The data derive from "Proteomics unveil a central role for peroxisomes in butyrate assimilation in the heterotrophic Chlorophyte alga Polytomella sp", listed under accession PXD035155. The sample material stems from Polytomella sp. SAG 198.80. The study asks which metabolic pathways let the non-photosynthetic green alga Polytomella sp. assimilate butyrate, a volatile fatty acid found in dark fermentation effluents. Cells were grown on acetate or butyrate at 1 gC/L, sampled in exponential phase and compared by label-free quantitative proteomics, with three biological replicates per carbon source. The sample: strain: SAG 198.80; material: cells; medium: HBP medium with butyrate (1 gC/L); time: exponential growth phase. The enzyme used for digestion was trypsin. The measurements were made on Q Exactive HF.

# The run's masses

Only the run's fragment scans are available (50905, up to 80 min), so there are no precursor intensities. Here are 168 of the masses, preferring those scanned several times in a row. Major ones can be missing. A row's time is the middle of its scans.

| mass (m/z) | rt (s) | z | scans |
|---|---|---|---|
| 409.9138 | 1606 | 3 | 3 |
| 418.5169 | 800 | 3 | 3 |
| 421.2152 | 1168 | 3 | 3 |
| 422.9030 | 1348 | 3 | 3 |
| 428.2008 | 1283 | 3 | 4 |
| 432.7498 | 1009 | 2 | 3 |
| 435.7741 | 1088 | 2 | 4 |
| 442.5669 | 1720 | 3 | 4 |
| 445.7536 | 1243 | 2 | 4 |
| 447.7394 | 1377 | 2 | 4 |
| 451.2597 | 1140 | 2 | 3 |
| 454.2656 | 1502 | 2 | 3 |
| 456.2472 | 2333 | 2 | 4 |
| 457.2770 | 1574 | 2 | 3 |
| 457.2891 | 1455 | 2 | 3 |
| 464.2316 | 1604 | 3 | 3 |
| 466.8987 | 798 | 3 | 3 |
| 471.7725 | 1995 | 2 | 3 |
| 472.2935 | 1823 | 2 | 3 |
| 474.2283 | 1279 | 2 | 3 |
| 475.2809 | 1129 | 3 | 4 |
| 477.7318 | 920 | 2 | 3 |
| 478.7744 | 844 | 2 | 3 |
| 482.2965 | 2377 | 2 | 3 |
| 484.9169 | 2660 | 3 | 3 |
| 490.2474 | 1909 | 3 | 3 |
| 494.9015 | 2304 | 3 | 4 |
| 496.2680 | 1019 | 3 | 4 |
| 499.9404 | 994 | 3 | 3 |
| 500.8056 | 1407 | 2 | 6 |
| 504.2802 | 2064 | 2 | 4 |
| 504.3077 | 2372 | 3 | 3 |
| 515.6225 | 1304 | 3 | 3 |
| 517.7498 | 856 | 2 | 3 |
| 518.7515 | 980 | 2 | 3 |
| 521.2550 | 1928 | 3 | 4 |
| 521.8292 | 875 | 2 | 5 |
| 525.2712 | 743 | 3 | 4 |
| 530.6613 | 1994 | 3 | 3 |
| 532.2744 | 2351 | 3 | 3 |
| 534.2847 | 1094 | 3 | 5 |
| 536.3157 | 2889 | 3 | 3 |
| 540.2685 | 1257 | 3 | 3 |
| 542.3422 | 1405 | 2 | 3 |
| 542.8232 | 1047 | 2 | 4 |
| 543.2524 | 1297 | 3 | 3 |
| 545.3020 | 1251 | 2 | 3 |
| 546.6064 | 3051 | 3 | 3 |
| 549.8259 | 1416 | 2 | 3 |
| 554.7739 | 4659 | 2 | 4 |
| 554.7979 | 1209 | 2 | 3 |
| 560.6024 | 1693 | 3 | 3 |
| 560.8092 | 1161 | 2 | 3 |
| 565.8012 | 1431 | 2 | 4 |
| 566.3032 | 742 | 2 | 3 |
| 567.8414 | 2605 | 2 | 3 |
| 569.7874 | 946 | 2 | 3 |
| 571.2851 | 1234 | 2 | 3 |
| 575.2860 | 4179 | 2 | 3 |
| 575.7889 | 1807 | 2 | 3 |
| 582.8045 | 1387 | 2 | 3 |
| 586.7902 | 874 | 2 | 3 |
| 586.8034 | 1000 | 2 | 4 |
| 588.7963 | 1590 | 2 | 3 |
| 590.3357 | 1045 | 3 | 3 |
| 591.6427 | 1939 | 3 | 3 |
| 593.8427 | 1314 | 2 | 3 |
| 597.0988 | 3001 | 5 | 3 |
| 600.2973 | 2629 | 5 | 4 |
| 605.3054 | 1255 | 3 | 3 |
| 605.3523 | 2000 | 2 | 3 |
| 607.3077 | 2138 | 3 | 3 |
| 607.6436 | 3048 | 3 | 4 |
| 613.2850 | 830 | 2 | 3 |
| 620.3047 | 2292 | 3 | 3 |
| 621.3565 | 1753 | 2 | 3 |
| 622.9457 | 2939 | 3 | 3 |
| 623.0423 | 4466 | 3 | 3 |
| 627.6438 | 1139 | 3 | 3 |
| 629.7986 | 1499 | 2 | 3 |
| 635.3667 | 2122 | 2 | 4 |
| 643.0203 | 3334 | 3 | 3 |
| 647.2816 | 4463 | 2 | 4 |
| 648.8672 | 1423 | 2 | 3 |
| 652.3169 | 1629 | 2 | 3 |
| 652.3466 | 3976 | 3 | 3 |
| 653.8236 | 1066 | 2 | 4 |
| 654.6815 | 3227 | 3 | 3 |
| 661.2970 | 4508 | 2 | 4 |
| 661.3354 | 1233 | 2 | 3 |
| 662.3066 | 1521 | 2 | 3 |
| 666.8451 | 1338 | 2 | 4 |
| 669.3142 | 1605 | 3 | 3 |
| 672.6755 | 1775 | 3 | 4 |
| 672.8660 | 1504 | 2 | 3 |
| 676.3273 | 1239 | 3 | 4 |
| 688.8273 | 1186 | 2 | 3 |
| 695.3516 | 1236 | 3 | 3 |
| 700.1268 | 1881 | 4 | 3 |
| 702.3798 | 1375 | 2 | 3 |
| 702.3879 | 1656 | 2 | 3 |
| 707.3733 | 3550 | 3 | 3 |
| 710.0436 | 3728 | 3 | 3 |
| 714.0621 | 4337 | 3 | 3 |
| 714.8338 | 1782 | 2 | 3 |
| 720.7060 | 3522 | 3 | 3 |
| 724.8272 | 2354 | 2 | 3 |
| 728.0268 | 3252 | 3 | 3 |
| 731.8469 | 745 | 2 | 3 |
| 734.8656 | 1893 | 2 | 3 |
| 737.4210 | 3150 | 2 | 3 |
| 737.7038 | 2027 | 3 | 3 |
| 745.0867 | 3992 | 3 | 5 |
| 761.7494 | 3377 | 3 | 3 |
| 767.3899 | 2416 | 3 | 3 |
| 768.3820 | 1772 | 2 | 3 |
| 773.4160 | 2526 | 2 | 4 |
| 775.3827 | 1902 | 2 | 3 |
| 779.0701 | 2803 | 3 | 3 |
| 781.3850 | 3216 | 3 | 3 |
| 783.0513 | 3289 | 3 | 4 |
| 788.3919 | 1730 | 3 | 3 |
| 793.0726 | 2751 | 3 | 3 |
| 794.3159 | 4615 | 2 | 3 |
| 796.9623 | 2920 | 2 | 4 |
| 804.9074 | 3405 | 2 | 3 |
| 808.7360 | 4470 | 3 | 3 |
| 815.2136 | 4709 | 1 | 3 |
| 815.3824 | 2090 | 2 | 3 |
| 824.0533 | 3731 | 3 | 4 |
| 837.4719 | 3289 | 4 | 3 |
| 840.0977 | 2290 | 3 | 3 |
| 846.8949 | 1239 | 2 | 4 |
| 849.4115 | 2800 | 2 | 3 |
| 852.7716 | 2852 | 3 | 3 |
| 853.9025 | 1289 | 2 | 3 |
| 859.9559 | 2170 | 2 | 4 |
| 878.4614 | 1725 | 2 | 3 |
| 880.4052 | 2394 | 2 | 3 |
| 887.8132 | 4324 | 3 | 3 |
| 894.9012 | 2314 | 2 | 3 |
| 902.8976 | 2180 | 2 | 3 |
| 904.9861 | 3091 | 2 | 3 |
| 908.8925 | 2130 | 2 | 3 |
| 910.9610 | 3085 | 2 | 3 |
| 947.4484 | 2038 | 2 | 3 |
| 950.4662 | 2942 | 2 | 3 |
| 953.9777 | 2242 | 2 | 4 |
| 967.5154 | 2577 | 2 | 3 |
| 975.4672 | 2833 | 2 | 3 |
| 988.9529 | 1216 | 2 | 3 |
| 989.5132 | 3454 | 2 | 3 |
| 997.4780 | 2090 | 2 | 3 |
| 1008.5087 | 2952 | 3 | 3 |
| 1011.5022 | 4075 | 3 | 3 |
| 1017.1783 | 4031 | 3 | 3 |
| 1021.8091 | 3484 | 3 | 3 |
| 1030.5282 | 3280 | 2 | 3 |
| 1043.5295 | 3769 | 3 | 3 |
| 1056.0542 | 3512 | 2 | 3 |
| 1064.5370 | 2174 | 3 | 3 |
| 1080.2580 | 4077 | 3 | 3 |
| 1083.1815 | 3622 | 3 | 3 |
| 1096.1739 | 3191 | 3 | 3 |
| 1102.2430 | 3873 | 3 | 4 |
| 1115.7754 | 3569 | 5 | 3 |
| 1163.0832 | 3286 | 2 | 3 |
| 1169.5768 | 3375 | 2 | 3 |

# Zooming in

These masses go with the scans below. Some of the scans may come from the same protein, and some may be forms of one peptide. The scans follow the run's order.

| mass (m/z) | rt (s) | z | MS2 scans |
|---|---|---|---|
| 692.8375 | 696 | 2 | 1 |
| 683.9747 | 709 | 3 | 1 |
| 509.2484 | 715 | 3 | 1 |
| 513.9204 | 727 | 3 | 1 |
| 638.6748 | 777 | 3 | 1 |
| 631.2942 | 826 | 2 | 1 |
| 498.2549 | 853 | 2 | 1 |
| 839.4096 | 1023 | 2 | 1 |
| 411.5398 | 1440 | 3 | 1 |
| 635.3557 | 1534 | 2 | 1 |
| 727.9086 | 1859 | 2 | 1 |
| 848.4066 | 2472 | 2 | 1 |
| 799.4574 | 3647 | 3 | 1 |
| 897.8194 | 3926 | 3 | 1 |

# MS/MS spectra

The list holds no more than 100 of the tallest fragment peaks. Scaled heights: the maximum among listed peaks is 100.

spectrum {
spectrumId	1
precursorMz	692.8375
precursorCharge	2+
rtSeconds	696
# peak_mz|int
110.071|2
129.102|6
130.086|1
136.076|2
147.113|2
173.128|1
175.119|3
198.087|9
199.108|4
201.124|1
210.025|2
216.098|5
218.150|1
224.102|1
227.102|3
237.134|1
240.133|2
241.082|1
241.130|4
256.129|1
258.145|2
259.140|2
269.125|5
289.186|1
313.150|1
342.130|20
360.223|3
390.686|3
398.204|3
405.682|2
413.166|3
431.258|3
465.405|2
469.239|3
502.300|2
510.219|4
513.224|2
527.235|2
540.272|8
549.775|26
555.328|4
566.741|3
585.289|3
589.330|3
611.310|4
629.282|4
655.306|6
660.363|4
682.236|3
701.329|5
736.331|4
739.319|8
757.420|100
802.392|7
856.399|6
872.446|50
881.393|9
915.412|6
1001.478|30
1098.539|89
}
Proposed sequence: AGSAPEDPASAAAAAK
Match probability: 99%
Lower-ranked matches: n/a
From: Uncharacterized protein (PPAR00522_LOCUS11020, A0A7S0YG91, Polytomella parva)
Identified fragments:
y1: 147.113
y2: 218.150
y3: 289.186
y4: 360.223
y5: 431.258
y6: 502.300
y7: 589.330
y8: 660.363
y9: 757.420
y10: 872.446
y11: 1001.478
y12: 1098.539
y12++: 549.775
y13++: 585.289
b3: 216.098
b6: 513.224
y1-H2O: 129.102
y1-NH3: 130.086
y2-NH3: 201.124
b3-H2O: 198.087
b4-H2O: 269.125
internal PE-CO: 199.108
internal PE: 227.102
internal SAP: 256.129
internal GSAP: 313.150
internal PED: 342.130
internal PASAA: 398.204
internal APED: 413.166
internal PASAAA: 469.239
internal PEDPA: 510.219

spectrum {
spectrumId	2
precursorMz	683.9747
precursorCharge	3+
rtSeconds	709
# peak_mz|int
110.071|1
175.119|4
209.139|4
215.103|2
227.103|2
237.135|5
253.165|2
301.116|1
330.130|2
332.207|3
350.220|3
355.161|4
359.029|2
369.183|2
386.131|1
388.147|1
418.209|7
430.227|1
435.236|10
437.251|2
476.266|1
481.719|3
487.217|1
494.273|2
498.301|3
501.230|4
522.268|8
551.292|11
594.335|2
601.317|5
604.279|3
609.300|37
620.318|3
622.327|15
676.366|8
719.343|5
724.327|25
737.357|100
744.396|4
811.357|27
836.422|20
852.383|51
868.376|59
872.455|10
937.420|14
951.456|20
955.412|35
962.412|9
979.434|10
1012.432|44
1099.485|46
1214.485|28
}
Proposed sequence: HVLSGGADVDSGSGSDSSPYR
Match probability: 99%
Lower-ranked matches: n/a
From: Uncharacterized protein (PPAR00522_LOCUS11020, A0A7S0YG91, Polytomella parva)
Identified fragments:
y1: 175.119
y3: 435.236
y4: 522.268
y5: 609.300
y6: 724.327
y7: 811.357
y8: 868.376
y9: 955.412
y10: 1012.432
y12: 1214.485
b2: 237.135
b3: 350.220
b4: 437.251
b5: 494.273
b6: 551.292
b7: 622.327
b8: 737.357
b8++: 369.183
b9: 836.422
b10: 951.456
y3-NH3: 418.209
b3-H2O: 332.207
b5-H2O: 476.266
b8-H2O: 719.343
a2: 209.139
a7: 594.335
internal DV: 215.103
internal GGAD: 301.116
internal DVD: 330.130
imm(H): 110.071

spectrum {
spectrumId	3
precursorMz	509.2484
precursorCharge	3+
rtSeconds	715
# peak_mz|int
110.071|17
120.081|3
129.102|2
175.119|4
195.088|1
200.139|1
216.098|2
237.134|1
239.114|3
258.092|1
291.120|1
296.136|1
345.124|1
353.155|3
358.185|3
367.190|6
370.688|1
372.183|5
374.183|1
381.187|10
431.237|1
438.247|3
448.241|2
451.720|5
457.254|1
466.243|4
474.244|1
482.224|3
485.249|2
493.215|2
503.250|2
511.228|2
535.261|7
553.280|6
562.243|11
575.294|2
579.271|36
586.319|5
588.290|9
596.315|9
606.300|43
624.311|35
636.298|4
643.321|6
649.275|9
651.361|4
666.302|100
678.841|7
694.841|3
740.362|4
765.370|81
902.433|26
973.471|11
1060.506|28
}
Proposed sequence: HTNISAHVSPC(+57.02)FR
Match probability: 99%
Lower-ranked matches: n/a
From: Small ribosomal subunit protein uS17 N-terminal domain-containing protein (PPAR00522_LOCUS7061, A0A7S0UW42, Polytomella parva)
Identified fragments:
y1: 175.119
y3: 482.224
y4: 579.271
y5: 666.302
y6: 765.370
y7: 902.433
y7++: 451.720
y8: 973.471
y9: 1060.506
y12++: 694.841
b2: 239.114
b3: 353.155
b4: 466.243
b5: 553.280
b6: 624.311
b7++: 381.187
b9++: 474.244
y4-NH3: 562.243
y5-NH3: 649.275
y6-H2O++: 374.183
b5-H2O: 535.261
b6-H2O: 606.300
b7-H2O++: 372.183
a4: 438.247
a6: 596.315
prec-H2O+++: 503.250
internal TN: 216.098
internal HV: 237.134
internal PC(+57.02): 258.092
internal SAH: 296.136
internal SPC(+57.02): 345.124
imm(H): 110.071
imm(F): 120.081

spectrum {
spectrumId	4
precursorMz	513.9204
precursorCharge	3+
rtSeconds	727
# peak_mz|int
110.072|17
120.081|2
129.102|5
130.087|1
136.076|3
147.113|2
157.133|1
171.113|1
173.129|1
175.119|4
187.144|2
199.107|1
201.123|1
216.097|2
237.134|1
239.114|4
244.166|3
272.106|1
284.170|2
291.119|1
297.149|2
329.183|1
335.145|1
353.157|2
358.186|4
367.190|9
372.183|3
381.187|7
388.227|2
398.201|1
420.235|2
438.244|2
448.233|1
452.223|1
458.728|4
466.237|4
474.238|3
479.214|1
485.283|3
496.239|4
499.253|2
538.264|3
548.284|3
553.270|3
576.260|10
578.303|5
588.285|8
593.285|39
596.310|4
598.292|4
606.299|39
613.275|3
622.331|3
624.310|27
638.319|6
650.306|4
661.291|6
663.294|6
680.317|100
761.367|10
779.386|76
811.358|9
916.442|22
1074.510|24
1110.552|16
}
Compared with scan 3, this peptide measures about 14.02 Da heavier. Shared peaks include scan 3's b2, b3, b4, b5, b6, b7++, b9++ and y1. Moved by the same mass, divided by the ion's charge: that scan's y4 to 593.285, y5 to 680.317, y6 to 779.386, y7 to 916.442, y7++ to 458.728.
Proposed sequence: HTNISAHVSPC(+71.04)FR
Match probability: 75%
Lower-ranked matches: anything else, probability 25%
From: Small ribosomal subunit protein uS17 N-terminal domain-containing protein (PPAR00522_LOCUS7061, A0A7S0UW42, Polytomella parva), if the peptide is right
Identified fragments:
y1: 175.119
y4: 593.285
y4++: 297.149
y5: 680.317
y6: 779.386
y7: 916.442
y7++: 458.728
y9: 1074.510
b2: 239.114
b3: 353.157
b4: 466.237
b5: 553.270
b6: 624.310
b7: 761.367
b7++: 381.187
b9++: 474.238
y4-NH3: 576.260
y5-NH3: 663.294
b3-H2O: 335.145
b4-H2O: 448.233
b6-H2O: 606.299
b7-H2O++: 372.183
a4: 438.244
a6: 596.310
internal IS-CO: 173.129
internal IS: 201.123
internal TN: 216.097
internal HV: 237.134
internal PC(+71.04): 272.106
internal TNI: 329.183
imm(H): 110.072
imm(F): 120.081

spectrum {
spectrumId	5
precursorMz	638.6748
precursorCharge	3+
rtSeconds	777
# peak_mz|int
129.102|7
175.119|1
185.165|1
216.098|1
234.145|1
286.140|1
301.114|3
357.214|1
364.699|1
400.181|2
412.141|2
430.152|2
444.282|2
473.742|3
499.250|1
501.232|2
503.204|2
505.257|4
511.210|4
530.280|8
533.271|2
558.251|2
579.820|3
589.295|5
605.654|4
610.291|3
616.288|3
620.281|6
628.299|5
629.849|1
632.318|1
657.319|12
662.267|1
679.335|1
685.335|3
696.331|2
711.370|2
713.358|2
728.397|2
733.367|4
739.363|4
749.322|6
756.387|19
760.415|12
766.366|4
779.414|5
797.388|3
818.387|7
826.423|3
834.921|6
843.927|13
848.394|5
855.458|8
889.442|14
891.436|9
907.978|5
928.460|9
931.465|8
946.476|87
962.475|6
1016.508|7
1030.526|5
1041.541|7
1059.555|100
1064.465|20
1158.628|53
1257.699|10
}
Proposed sequence: VKEGDQVVIGEC(+57.02)RPLSK
Match probability: 99%
Lower-ranked matches: n/a
From: Small ribosomal subunit protein uS17 N-terminal domain-containing protein (PPAR00522_LOCUS7061, A0A7S0UW42, Polytomella parva)
Identified fragments:
y2: 234.145
y4: 444.282
y6: 760.415
y8: 946.476
y8++: 473.742
y9: 1059.555
y9++: 530.280
y10: 1158.628
y10++: 579.820
y11: 1257.699
y14++: 779.414
y15++: 843.927
y16++: 907.978
y16+++: 605.654
b3: 357.214
b6: 657.319
b7: 756.387
b8: 855.458
y1-H2O: 129.102
y8-H2O: 928.460
y9-H2O: 1041.541
y15-H2O++: 834.921
b7-NH3: 739.363
a7: 728.397
internal GDQ: 301.114
internal GDQV: 400.181
internal GEC(+57.02)R: 503.204

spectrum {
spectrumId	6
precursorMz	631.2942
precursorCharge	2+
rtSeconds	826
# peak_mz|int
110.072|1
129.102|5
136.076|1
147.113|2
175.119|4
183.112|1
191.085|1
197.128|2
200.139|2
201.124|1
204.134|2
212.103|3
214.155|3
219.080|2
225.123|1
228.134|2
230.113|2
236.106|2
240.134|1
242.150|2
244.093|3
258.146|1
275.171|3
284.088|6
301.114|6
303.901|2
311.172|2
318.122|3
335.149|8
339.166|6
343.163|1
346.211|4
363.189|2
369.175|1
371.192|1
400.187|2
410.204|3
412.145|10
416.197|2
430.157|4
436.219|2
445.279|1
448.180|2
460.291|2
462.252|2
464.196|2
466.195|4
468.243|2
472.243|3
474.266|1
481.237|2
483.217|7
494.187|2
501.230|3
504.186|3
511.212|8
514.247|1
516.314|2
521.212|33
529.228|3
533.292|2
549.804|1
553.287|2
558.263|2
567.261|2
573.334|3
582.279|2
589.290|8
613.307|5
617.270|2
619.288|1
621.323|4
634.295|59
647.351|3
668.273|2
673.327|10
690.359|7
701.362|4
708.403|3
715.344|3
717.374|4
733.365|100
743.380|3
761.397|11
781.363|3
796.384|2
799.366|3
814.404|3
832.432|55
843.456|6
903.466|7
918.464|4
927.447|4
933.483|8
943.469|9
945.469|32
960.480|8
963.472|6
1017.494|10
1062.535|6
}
Proposed sequence: EGDQVVIGEC(+57.02)R
Match probability: 99%
Lower-ranked matches: n/a
From: Small ribosomal subunit protein uS17 N-terminal domain-containing protein (PPAR00522_LOCUS7061, A0A7S0UW42, Polytomella parva)
Identified fragments:
y1: 175.119
y2: 335.149
y3: 464.196
y4: 521.212
y5: 634.295
y6: 733.365
y7: 832.432
y8: 960.480
b4: 430.157
b5: 529.228
b9: 927.447
y2-NH3: 318.122
y4-NH3: 504.186
y5-NH3: 617.270
y8-NH3: 943.469
y8-NH3++: 472.243
y10-NH3++: 558.263
b3-H2O: 284.088
b4-H2O: 412.145
b5-H2O: 511.212
b8-NH3: 781.363
a5: 501.230
internal QV-CO: 200.139
internal QV: 228.134
internal DQ: 244.093
internal GDQ: 301.114
internal DQV: 343.163

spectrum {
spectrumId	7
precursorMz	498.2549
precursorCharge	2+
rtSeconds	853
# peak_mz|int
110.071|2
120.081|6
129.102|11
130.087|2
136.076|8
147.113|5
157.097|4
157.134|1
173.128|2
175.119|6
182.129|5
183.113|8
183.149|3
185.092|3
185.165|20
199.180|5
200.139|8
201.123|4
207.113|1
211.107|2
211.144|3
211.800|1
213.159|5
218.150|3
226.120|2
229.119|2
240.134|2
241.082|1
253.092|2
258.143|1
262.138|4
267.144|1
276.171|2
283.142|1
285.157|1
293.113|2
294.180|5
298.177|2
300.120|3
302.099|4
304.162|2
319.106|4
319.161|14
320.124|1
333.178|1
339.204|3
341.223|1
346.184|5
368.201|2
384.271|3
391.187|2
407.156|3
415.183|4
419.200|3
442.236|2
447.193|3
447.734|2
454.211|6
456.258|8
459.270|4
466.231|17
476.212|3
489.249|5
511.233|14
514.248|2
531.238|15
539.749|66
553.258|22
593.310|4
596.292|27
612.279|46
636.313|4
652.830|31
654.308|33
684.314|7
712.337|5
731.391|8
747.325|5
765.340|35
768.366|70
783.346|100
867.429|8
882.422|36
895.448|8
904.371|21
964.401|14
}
Proposed sequence: QVGVTGC(+57.02)FK
Match probability: 99%
Lower-ranked matches: n/a
From: Small ribosomal subunit protein uS17 N-terminal domain-containing protein (PPAR00522_LOCUS7061, A0A7S0UW42, Polytomella parva)
Identified fragments:
y1: 147.113
y2: 294.180
y3: 454.211
y4: 511.233
y5: 612.279
y7: 768.366
y8: 867.429
b3: 285.157
y1-H2O: 129.102
y1-NH3: 130.087
y2-H2O: 276.171
b2-NH3: 211.107
b3-H2O: 267.144
b7-H2O: 684.314
a2: 200.139
prec-H2O++: 489.249
internal GVT-H2O: 240.134
internal GVT: 258.143
internal TGC(+57.02): 319.106
imm(F): 120.081

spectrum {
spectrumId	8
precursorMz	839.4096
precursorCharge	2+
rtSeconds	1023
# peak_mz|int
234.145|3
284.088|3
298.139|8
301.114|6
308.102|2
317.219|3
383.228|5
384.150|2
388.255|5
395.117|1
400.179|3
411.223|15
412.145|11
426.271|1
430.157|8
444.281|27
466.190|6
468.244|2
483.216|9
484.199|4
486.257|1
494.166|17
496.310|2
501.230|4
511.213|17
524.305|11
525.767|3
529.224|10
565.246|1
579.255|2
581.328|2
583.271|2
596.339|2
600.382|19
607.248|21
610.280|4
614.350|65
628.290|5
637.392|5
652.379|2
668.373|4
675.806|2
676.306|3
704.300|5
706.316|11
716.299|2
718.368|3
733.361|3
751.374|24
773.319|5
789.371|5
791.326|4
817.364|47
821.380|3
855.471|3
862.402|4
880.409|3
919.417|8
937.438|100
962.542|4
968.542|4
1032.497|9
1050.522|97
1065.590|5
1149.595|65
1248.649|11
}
Relative to scan 6, the neutral mass is about 416.23 Da heavier. The peaks in common include scan 6's b4 and b5. Moved by the same mass: scan 6's y2 to 751.374 (y6 here), y3 to 880.409 (y7 here), y4 to 937.438 (y8 here), y5 to 1050.522 (y9 here), y6 to 1149.595 (y10 here).
Proposed sequence: EGDQVVIGEC(+47.98)RPLSK
Match probability: 90%
Lower-ranked matches: n/a
From: Small ribosomal subunit protein uS17 N-terminal domain-containing protein (PPAR00522_LOCUS7061, A0A7S0UW42, Polytomella parva)
Identified fragments:
y2: 234.145
y4: 444.281
y5: 600.382
y6: 751.374
y7: 880.409
y8: 937.438
y9: 1050.522
y9++: 525.767
y10: 1149.595
y11: 1248.649
b4: 430.157
b5: 529.224
b6: 628.290
y4-H2O: 426.271
y6-H2O: 733.361
y7-H2O: 862.402
y8-H2O: 919.417
b3-H2O: 284.088
b4-H2O: 412.145
b5-H2O: 511.213
b6-H2O: 610.280
a5: 501.230
internal GDQ: 301.114
internal C(+47.98)R: 308.102
internal GDQV: 400.179
internal GEC(+47.98)R: 494.166

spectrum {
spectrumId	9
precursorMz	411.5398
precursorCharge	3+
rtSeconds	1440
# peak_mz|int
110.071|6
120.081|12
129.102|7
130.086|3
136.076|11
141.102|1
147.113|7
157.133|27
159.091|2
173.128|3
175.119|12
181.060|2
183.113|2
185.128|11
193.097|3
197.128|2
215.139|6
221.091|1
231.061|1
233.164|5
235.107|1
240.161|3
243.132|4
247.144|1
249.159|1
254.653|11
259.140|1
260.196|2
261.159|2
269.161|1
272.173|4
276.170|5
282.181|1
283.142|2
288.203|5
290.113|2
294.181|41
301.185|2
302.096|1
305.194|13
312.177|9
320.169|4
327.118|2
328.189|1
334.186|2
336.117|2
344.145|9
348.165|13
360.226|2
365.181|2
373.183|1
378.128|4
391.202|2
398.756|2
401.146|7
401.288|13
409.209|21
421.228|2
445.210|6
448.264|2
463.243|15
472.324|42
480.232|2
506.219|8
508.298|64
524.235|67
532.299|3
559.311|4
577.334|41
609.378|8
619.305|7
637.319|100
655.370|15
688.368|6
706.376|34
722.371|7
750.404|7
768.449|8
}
Proposed sequence: EDGYLFPVHR
Match probability: 99%
Lower-ranked matches: n/a
From: Galactokinase (PPAR00522_LOCUS5636, A0A7S0UU43, Polytomella parva)
Identified fragments:
y1: 175.119
y2: 312.177
y4: 508.298
y4++: 254.653
y5: 655.370
y5++: 328.189
y6: 768.449
b3: 302.096
imm(H): 110.071
imm(F): 120.081
imm(Y): 136.076

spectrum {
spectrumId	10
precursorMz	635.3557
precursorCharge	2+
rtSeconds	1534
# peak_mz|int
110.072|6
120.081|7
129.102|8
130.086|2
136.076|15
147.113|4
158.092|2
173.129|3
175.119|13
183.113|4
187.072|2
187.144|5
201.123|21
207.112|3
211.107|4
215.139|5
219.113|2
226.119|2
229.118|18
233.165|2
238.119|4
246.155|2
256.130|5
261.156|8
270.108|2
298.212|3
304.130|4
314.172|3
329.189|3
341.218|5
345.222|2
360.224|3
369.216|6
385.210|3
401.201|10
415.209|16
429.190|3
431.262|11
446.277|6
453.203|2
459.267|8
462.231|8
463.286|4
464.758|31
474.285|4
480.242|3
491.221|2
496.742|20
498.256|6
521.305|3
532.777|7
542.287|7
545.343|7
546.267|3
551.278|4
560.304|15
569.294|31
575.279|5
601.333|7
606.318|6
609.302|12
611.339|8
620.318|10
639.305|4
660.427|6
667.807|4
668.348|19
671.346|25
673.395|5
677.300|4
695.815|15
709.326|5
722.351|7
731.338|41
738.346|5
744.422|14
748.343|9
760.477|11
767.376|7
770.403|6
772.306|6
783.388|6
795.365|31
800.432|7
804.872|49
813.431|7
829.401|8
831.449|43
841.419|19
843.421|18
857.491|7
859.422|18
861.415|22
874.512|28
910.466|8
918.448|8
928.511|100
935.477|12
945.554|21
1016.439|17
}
Proposed sequence: EVLPSAIEAVNK
Match probability: 99%
Lower-ranked matches: n/a
From: Uncharacterized protein (PPAR00522_LOCUS16903, A0A7S0VDH0, Polytomella parva)
Identified fragments:
y1: 147.113
y2: 261.156
y3: 360.224
y4: 431.262
y5: 560.304
y6: 673.395
y7: 744.422
y9: 928.511
y9++: 464.758
y10++: 521.305
b2: 229.118
y1-H2O: 129.102
y1-NH3: 130.086
b2-H2O: 211.107
a2: 201.123
internal PSA-H2O: 238.119
internal PSA: 256.130
internal AIE: 314.172
internal LPSA: 369.216
internal AIEA: 385.210
internal SAIE: 401.201
internal PSAIE: 498.256
internal PSAIEA: 569.294

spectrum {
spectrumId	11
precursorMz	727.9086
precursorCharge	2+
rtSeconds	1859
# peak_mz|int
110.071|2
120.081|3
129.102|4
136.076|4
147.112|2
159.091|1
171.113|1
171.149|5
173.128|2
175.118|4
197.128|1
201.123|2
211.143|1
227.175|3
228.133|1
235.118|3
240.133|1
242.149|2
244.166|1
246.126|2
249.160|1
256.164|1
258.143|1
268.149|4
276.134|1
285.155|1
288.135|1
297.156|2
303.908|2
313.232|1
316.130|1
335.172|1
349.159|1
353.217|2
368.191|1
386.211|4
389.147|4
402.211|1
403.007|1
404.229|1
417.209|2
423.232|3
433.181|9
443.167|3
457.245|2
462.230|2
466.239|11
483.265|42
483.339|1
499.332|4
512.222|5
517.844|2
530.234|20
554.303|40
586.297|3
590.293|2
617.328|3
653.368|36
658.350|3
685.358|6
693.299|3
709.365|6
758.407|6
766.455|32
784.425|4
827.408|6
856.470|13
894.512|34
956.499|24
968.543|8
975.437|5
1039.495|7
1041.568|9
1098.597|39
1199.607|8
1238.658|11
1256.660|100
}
Proposed sequence: VVGTGFQLVAPPNR
Match probability: 99%
Lower-ranked matches: n/a
From: UBX domain-containing protein (PPAR00522_LOCUS714, A0A7S0YDD9, Polytomella parva)
Identified fragments:
y1: 175.118
y3: 386.211
y4: 483.265
y5: 554.303
y6: 653.368
y7: 766.455
y8: 894.512
y9: 1041.568
y10: 1098.597
y12: 1256.660
b3: 256.164
y4-NH3: 466.239
y12-H2O: 1238.658
b8-H2O: 784.425
a2: 171.149
internal VA: 171.113
internal VGT-H2O: 240.133
internal QL: 242.149
internal VGT: 258.143
internal FQ: 276.134
imm(F): 120.081

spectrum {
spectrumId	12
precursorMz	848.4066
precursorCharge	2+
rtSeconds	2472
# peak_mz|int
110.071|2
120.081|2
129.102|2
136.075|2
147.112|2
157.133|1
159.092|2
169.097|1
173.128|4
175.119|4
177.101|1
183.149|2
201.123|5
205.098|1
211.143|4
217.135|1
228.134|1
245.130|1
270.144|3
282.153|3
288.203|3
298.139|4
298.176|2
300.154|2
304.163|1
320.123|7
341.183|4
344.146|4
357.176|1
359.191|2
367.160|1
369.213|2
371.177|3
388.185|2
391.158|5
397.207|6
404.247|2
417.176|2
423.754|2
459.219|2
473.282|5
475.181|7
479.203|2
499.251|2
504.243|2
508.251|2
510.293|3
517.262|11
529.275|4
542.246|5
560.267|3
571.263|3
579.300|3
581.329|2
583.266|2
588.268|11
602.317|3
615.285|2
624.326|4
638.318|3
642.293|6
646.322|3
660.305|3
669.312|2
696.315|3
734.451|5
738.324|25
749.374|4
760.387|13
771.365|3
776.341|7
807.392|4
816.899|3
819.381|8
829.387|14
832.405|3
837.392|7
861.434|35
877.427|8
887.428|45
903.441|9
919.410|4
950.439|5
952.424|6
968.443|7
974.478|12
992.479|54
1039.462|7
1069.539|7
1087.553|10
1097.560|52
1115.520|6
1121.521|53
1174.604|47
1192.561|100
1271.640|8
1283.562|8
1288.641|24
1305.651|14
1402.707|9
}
Proposed sequence: GFDALAEMTGTEGQLR
Match probability: 99%
Lower-ranked matches: n/a
From: Uncharacterized protein (PPAR00522_LOCUS11533, A0A7S0YGK7, Polytomella parva)
Identified fragments:
y1: 175.119
y2: 288.203
y4: 473.282
y5: 602.317
y7: 760.387
y8: 861.434
y9: 992.479
y10: 1121.521
y11: 1192.561
y12: 1305.651
b2: 205.098
b3: 320.123
b4: 391.158
b5: 504.243
y9-H2O: 974.478
y11-NH3++: 588.268
y12-NH3: 1288.641
a2: 177.101
internal DAL: 300.154
imm(F): 120.081

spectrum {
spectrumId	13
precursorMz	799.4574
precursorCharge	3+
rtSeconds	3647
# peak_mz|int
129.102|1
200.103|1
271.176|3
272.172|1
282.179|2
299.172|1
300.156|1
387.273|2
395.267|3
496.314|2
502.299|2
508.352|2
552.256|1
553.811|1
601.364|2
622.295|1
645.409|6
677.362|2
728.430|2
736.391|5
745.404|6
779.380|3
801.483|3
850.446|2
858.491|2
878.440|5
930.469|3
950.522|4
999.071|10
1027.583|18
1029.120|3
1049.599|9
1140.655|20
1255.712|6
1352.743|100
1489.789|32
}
Proposed sequence: AAGVTPALLIHPDLPESLVDVLR
Match probability: 99%
Lower-ranked matches: n/a
From: Uncharacterized protein (PPAR00522_LOCUS11533, A0A7S0YGK7, Polytomella parva)
Identified fragments:
y3: 387.273
y4: 502.299
y5: 601.364
y7: 801.483
y9: 1027.583
y10: 1140.655
y12: 1352.743
y13: 1489.789
y13++: 745.404
y15++: 858.491
y18++: 999.071
y19++: 1049.599
b3: 200.103
b4: 299.172
y2-NH3: 271.176
y13-H2O++: 736.391
internal PAL: 282.179
internal PALL: 395.267
internal PALLI: 508.352
internal PALLIH: 645.409

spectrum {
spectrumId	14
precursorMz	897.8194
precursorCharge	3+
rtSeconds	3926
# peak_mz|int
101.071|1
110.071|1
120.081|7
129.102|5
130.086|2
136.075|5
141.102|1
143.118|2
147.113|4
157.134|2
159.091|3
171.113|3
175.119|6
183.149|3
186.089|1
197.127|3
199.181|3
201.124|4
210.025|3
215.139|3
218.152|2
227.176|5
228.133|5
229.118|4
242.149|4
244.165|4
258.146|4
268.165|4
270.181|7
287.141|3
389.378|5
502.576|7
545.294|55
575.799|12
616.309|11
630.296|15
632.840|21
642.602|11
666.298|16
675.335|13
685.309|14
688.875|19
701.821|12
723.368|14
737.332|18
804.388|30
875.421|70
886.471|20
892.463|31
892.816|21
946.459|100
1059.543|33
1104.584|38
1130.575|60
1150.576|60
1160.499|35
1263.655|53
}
Proposed sequence: GGVVDGSHQSLLILLAALAAEEANSVR selected as M+1
Match probability: 90%
Lower-ranked matches: n/a
From: RNA 3'-terminal phosphate cyclase domain-containing protein (PPAR00522_LOCUS8167, A0A7S0UXI8, Polytomella parva)
Identified fragments:
y1: 175.119
y6: 675.335
y7: 804.388
y8: 875.421
y9: 946.459
y10: 1059.543
y11: 1130.575
b12: 1150.576
b12++: 575.799
b13: 1263.655
b14++: 688.875
internal AN: 186.089
internal LL-CO: 199.181
internal SL: 201.124
internal LL: 227.176
imm(Q): 101.071
imm(H): 110.071

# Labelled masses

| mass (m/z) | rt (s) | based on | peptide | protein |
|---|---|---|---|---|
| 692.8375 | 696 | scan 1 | AGSAPEDPASAAAAAK | Uncharacterized protein (A0A7S0YG91) |
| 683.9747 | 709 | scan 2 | HVLSGGADVDSGSGSDSSPYR | Uncharacterized protein (A0A7S0YG91) |
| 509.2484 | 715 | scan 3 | HTNISAHVSPC(+57.02)FR | Small ribosomal subunit protein uS17 N-terminal domain-containing protein (A0A7S0UW42) |
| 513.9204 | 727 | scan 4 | HTNISAHVSPC(+71.04)FR (uncertain) | Small ribosomal subunit protein uS17 N-terminal domain-containing protein (A0A7S0UW42), if the peptide is right |
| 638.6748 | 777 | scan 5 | VKEGDQVVIGEC(+57.02)RPLSK | Small ribosomal subunit protein uS17 N-terminal domain-containing protein (A0A7S0UW42) |
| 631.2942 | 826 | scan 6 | EGDQVVIGEC(+57.02)R | Small ribosomal subunit protein uS17 N-terminal domain-containing protein (A0A7S0UW42) |
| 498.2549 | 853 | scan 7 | QVGVTGC(+57.02)FK | Small ribosomal subunit protein uS17 N-terminal domain-containing protein (A0A7S0UW42) |
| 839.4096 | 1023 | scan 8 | EGDQVVIGEC(+47.98)RPLSK | Small ribosomal subunit protein uS17 N-terminal domain-containing protein (A0A7S0UW42) |
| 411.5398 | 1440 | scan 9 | EDGYLFPVHR | Galactokinase (A0A7S0UU43) |
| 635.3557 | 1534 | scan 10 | EVLPSAIEAVNK | Uncharacterized protein (A0A7S0VDH0) |
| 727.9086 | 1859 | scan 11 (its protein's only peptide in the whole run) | VVGTGFQLVAPPNR | UBX domain-containing protein (A0A7S0YDD9) (rests on one peptide) |
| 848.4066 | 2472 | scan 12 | GFDALAEMTGTEGQLR | Uncharacterized protein (A0A7S0YGK7) |
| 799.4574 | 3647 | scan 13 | AAGVTPALLIHPDLPESLVDVLR | Uncharacterized protein (A0A7S0YGK7) |
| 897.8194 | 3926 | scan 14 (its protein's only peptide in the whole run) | GGVVDGSHQSLLILLAALAAEEANSVR selected as M+1 | RNA 3'-terminal phosphate cyclase domain-containing protein (A0A7S0UXI8) (rests on one peptide) |

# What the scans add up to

- Scans 1 and 2: 2 peptides of Uncharacterized protein (PPAR00522_LOCUS11020, A0A7S0YG91, Polytomella parva). These scans cover residues 206-226 and 365-380 of its 629 residues.
- Scans 3, 5, 6, 7 and 8: 5 peptides of Small ribosomal subunit protein uS17 N-terminal domain-containing protein (PPAR00522_LOCUS7061, A0A7S0UW42, Polytomella parva). These scans cover residues 12-20 and 104-133 of its 156 residues. Scan 4 may belong here too.
- Scans 12 and 13: 2 peptides of Uncharacterized protein (PPAR00522_LOCUS11533, A0A7S0YGK7, Polytomella parva). These scans cover residues 10-25 and 125-147 of its 228 residues.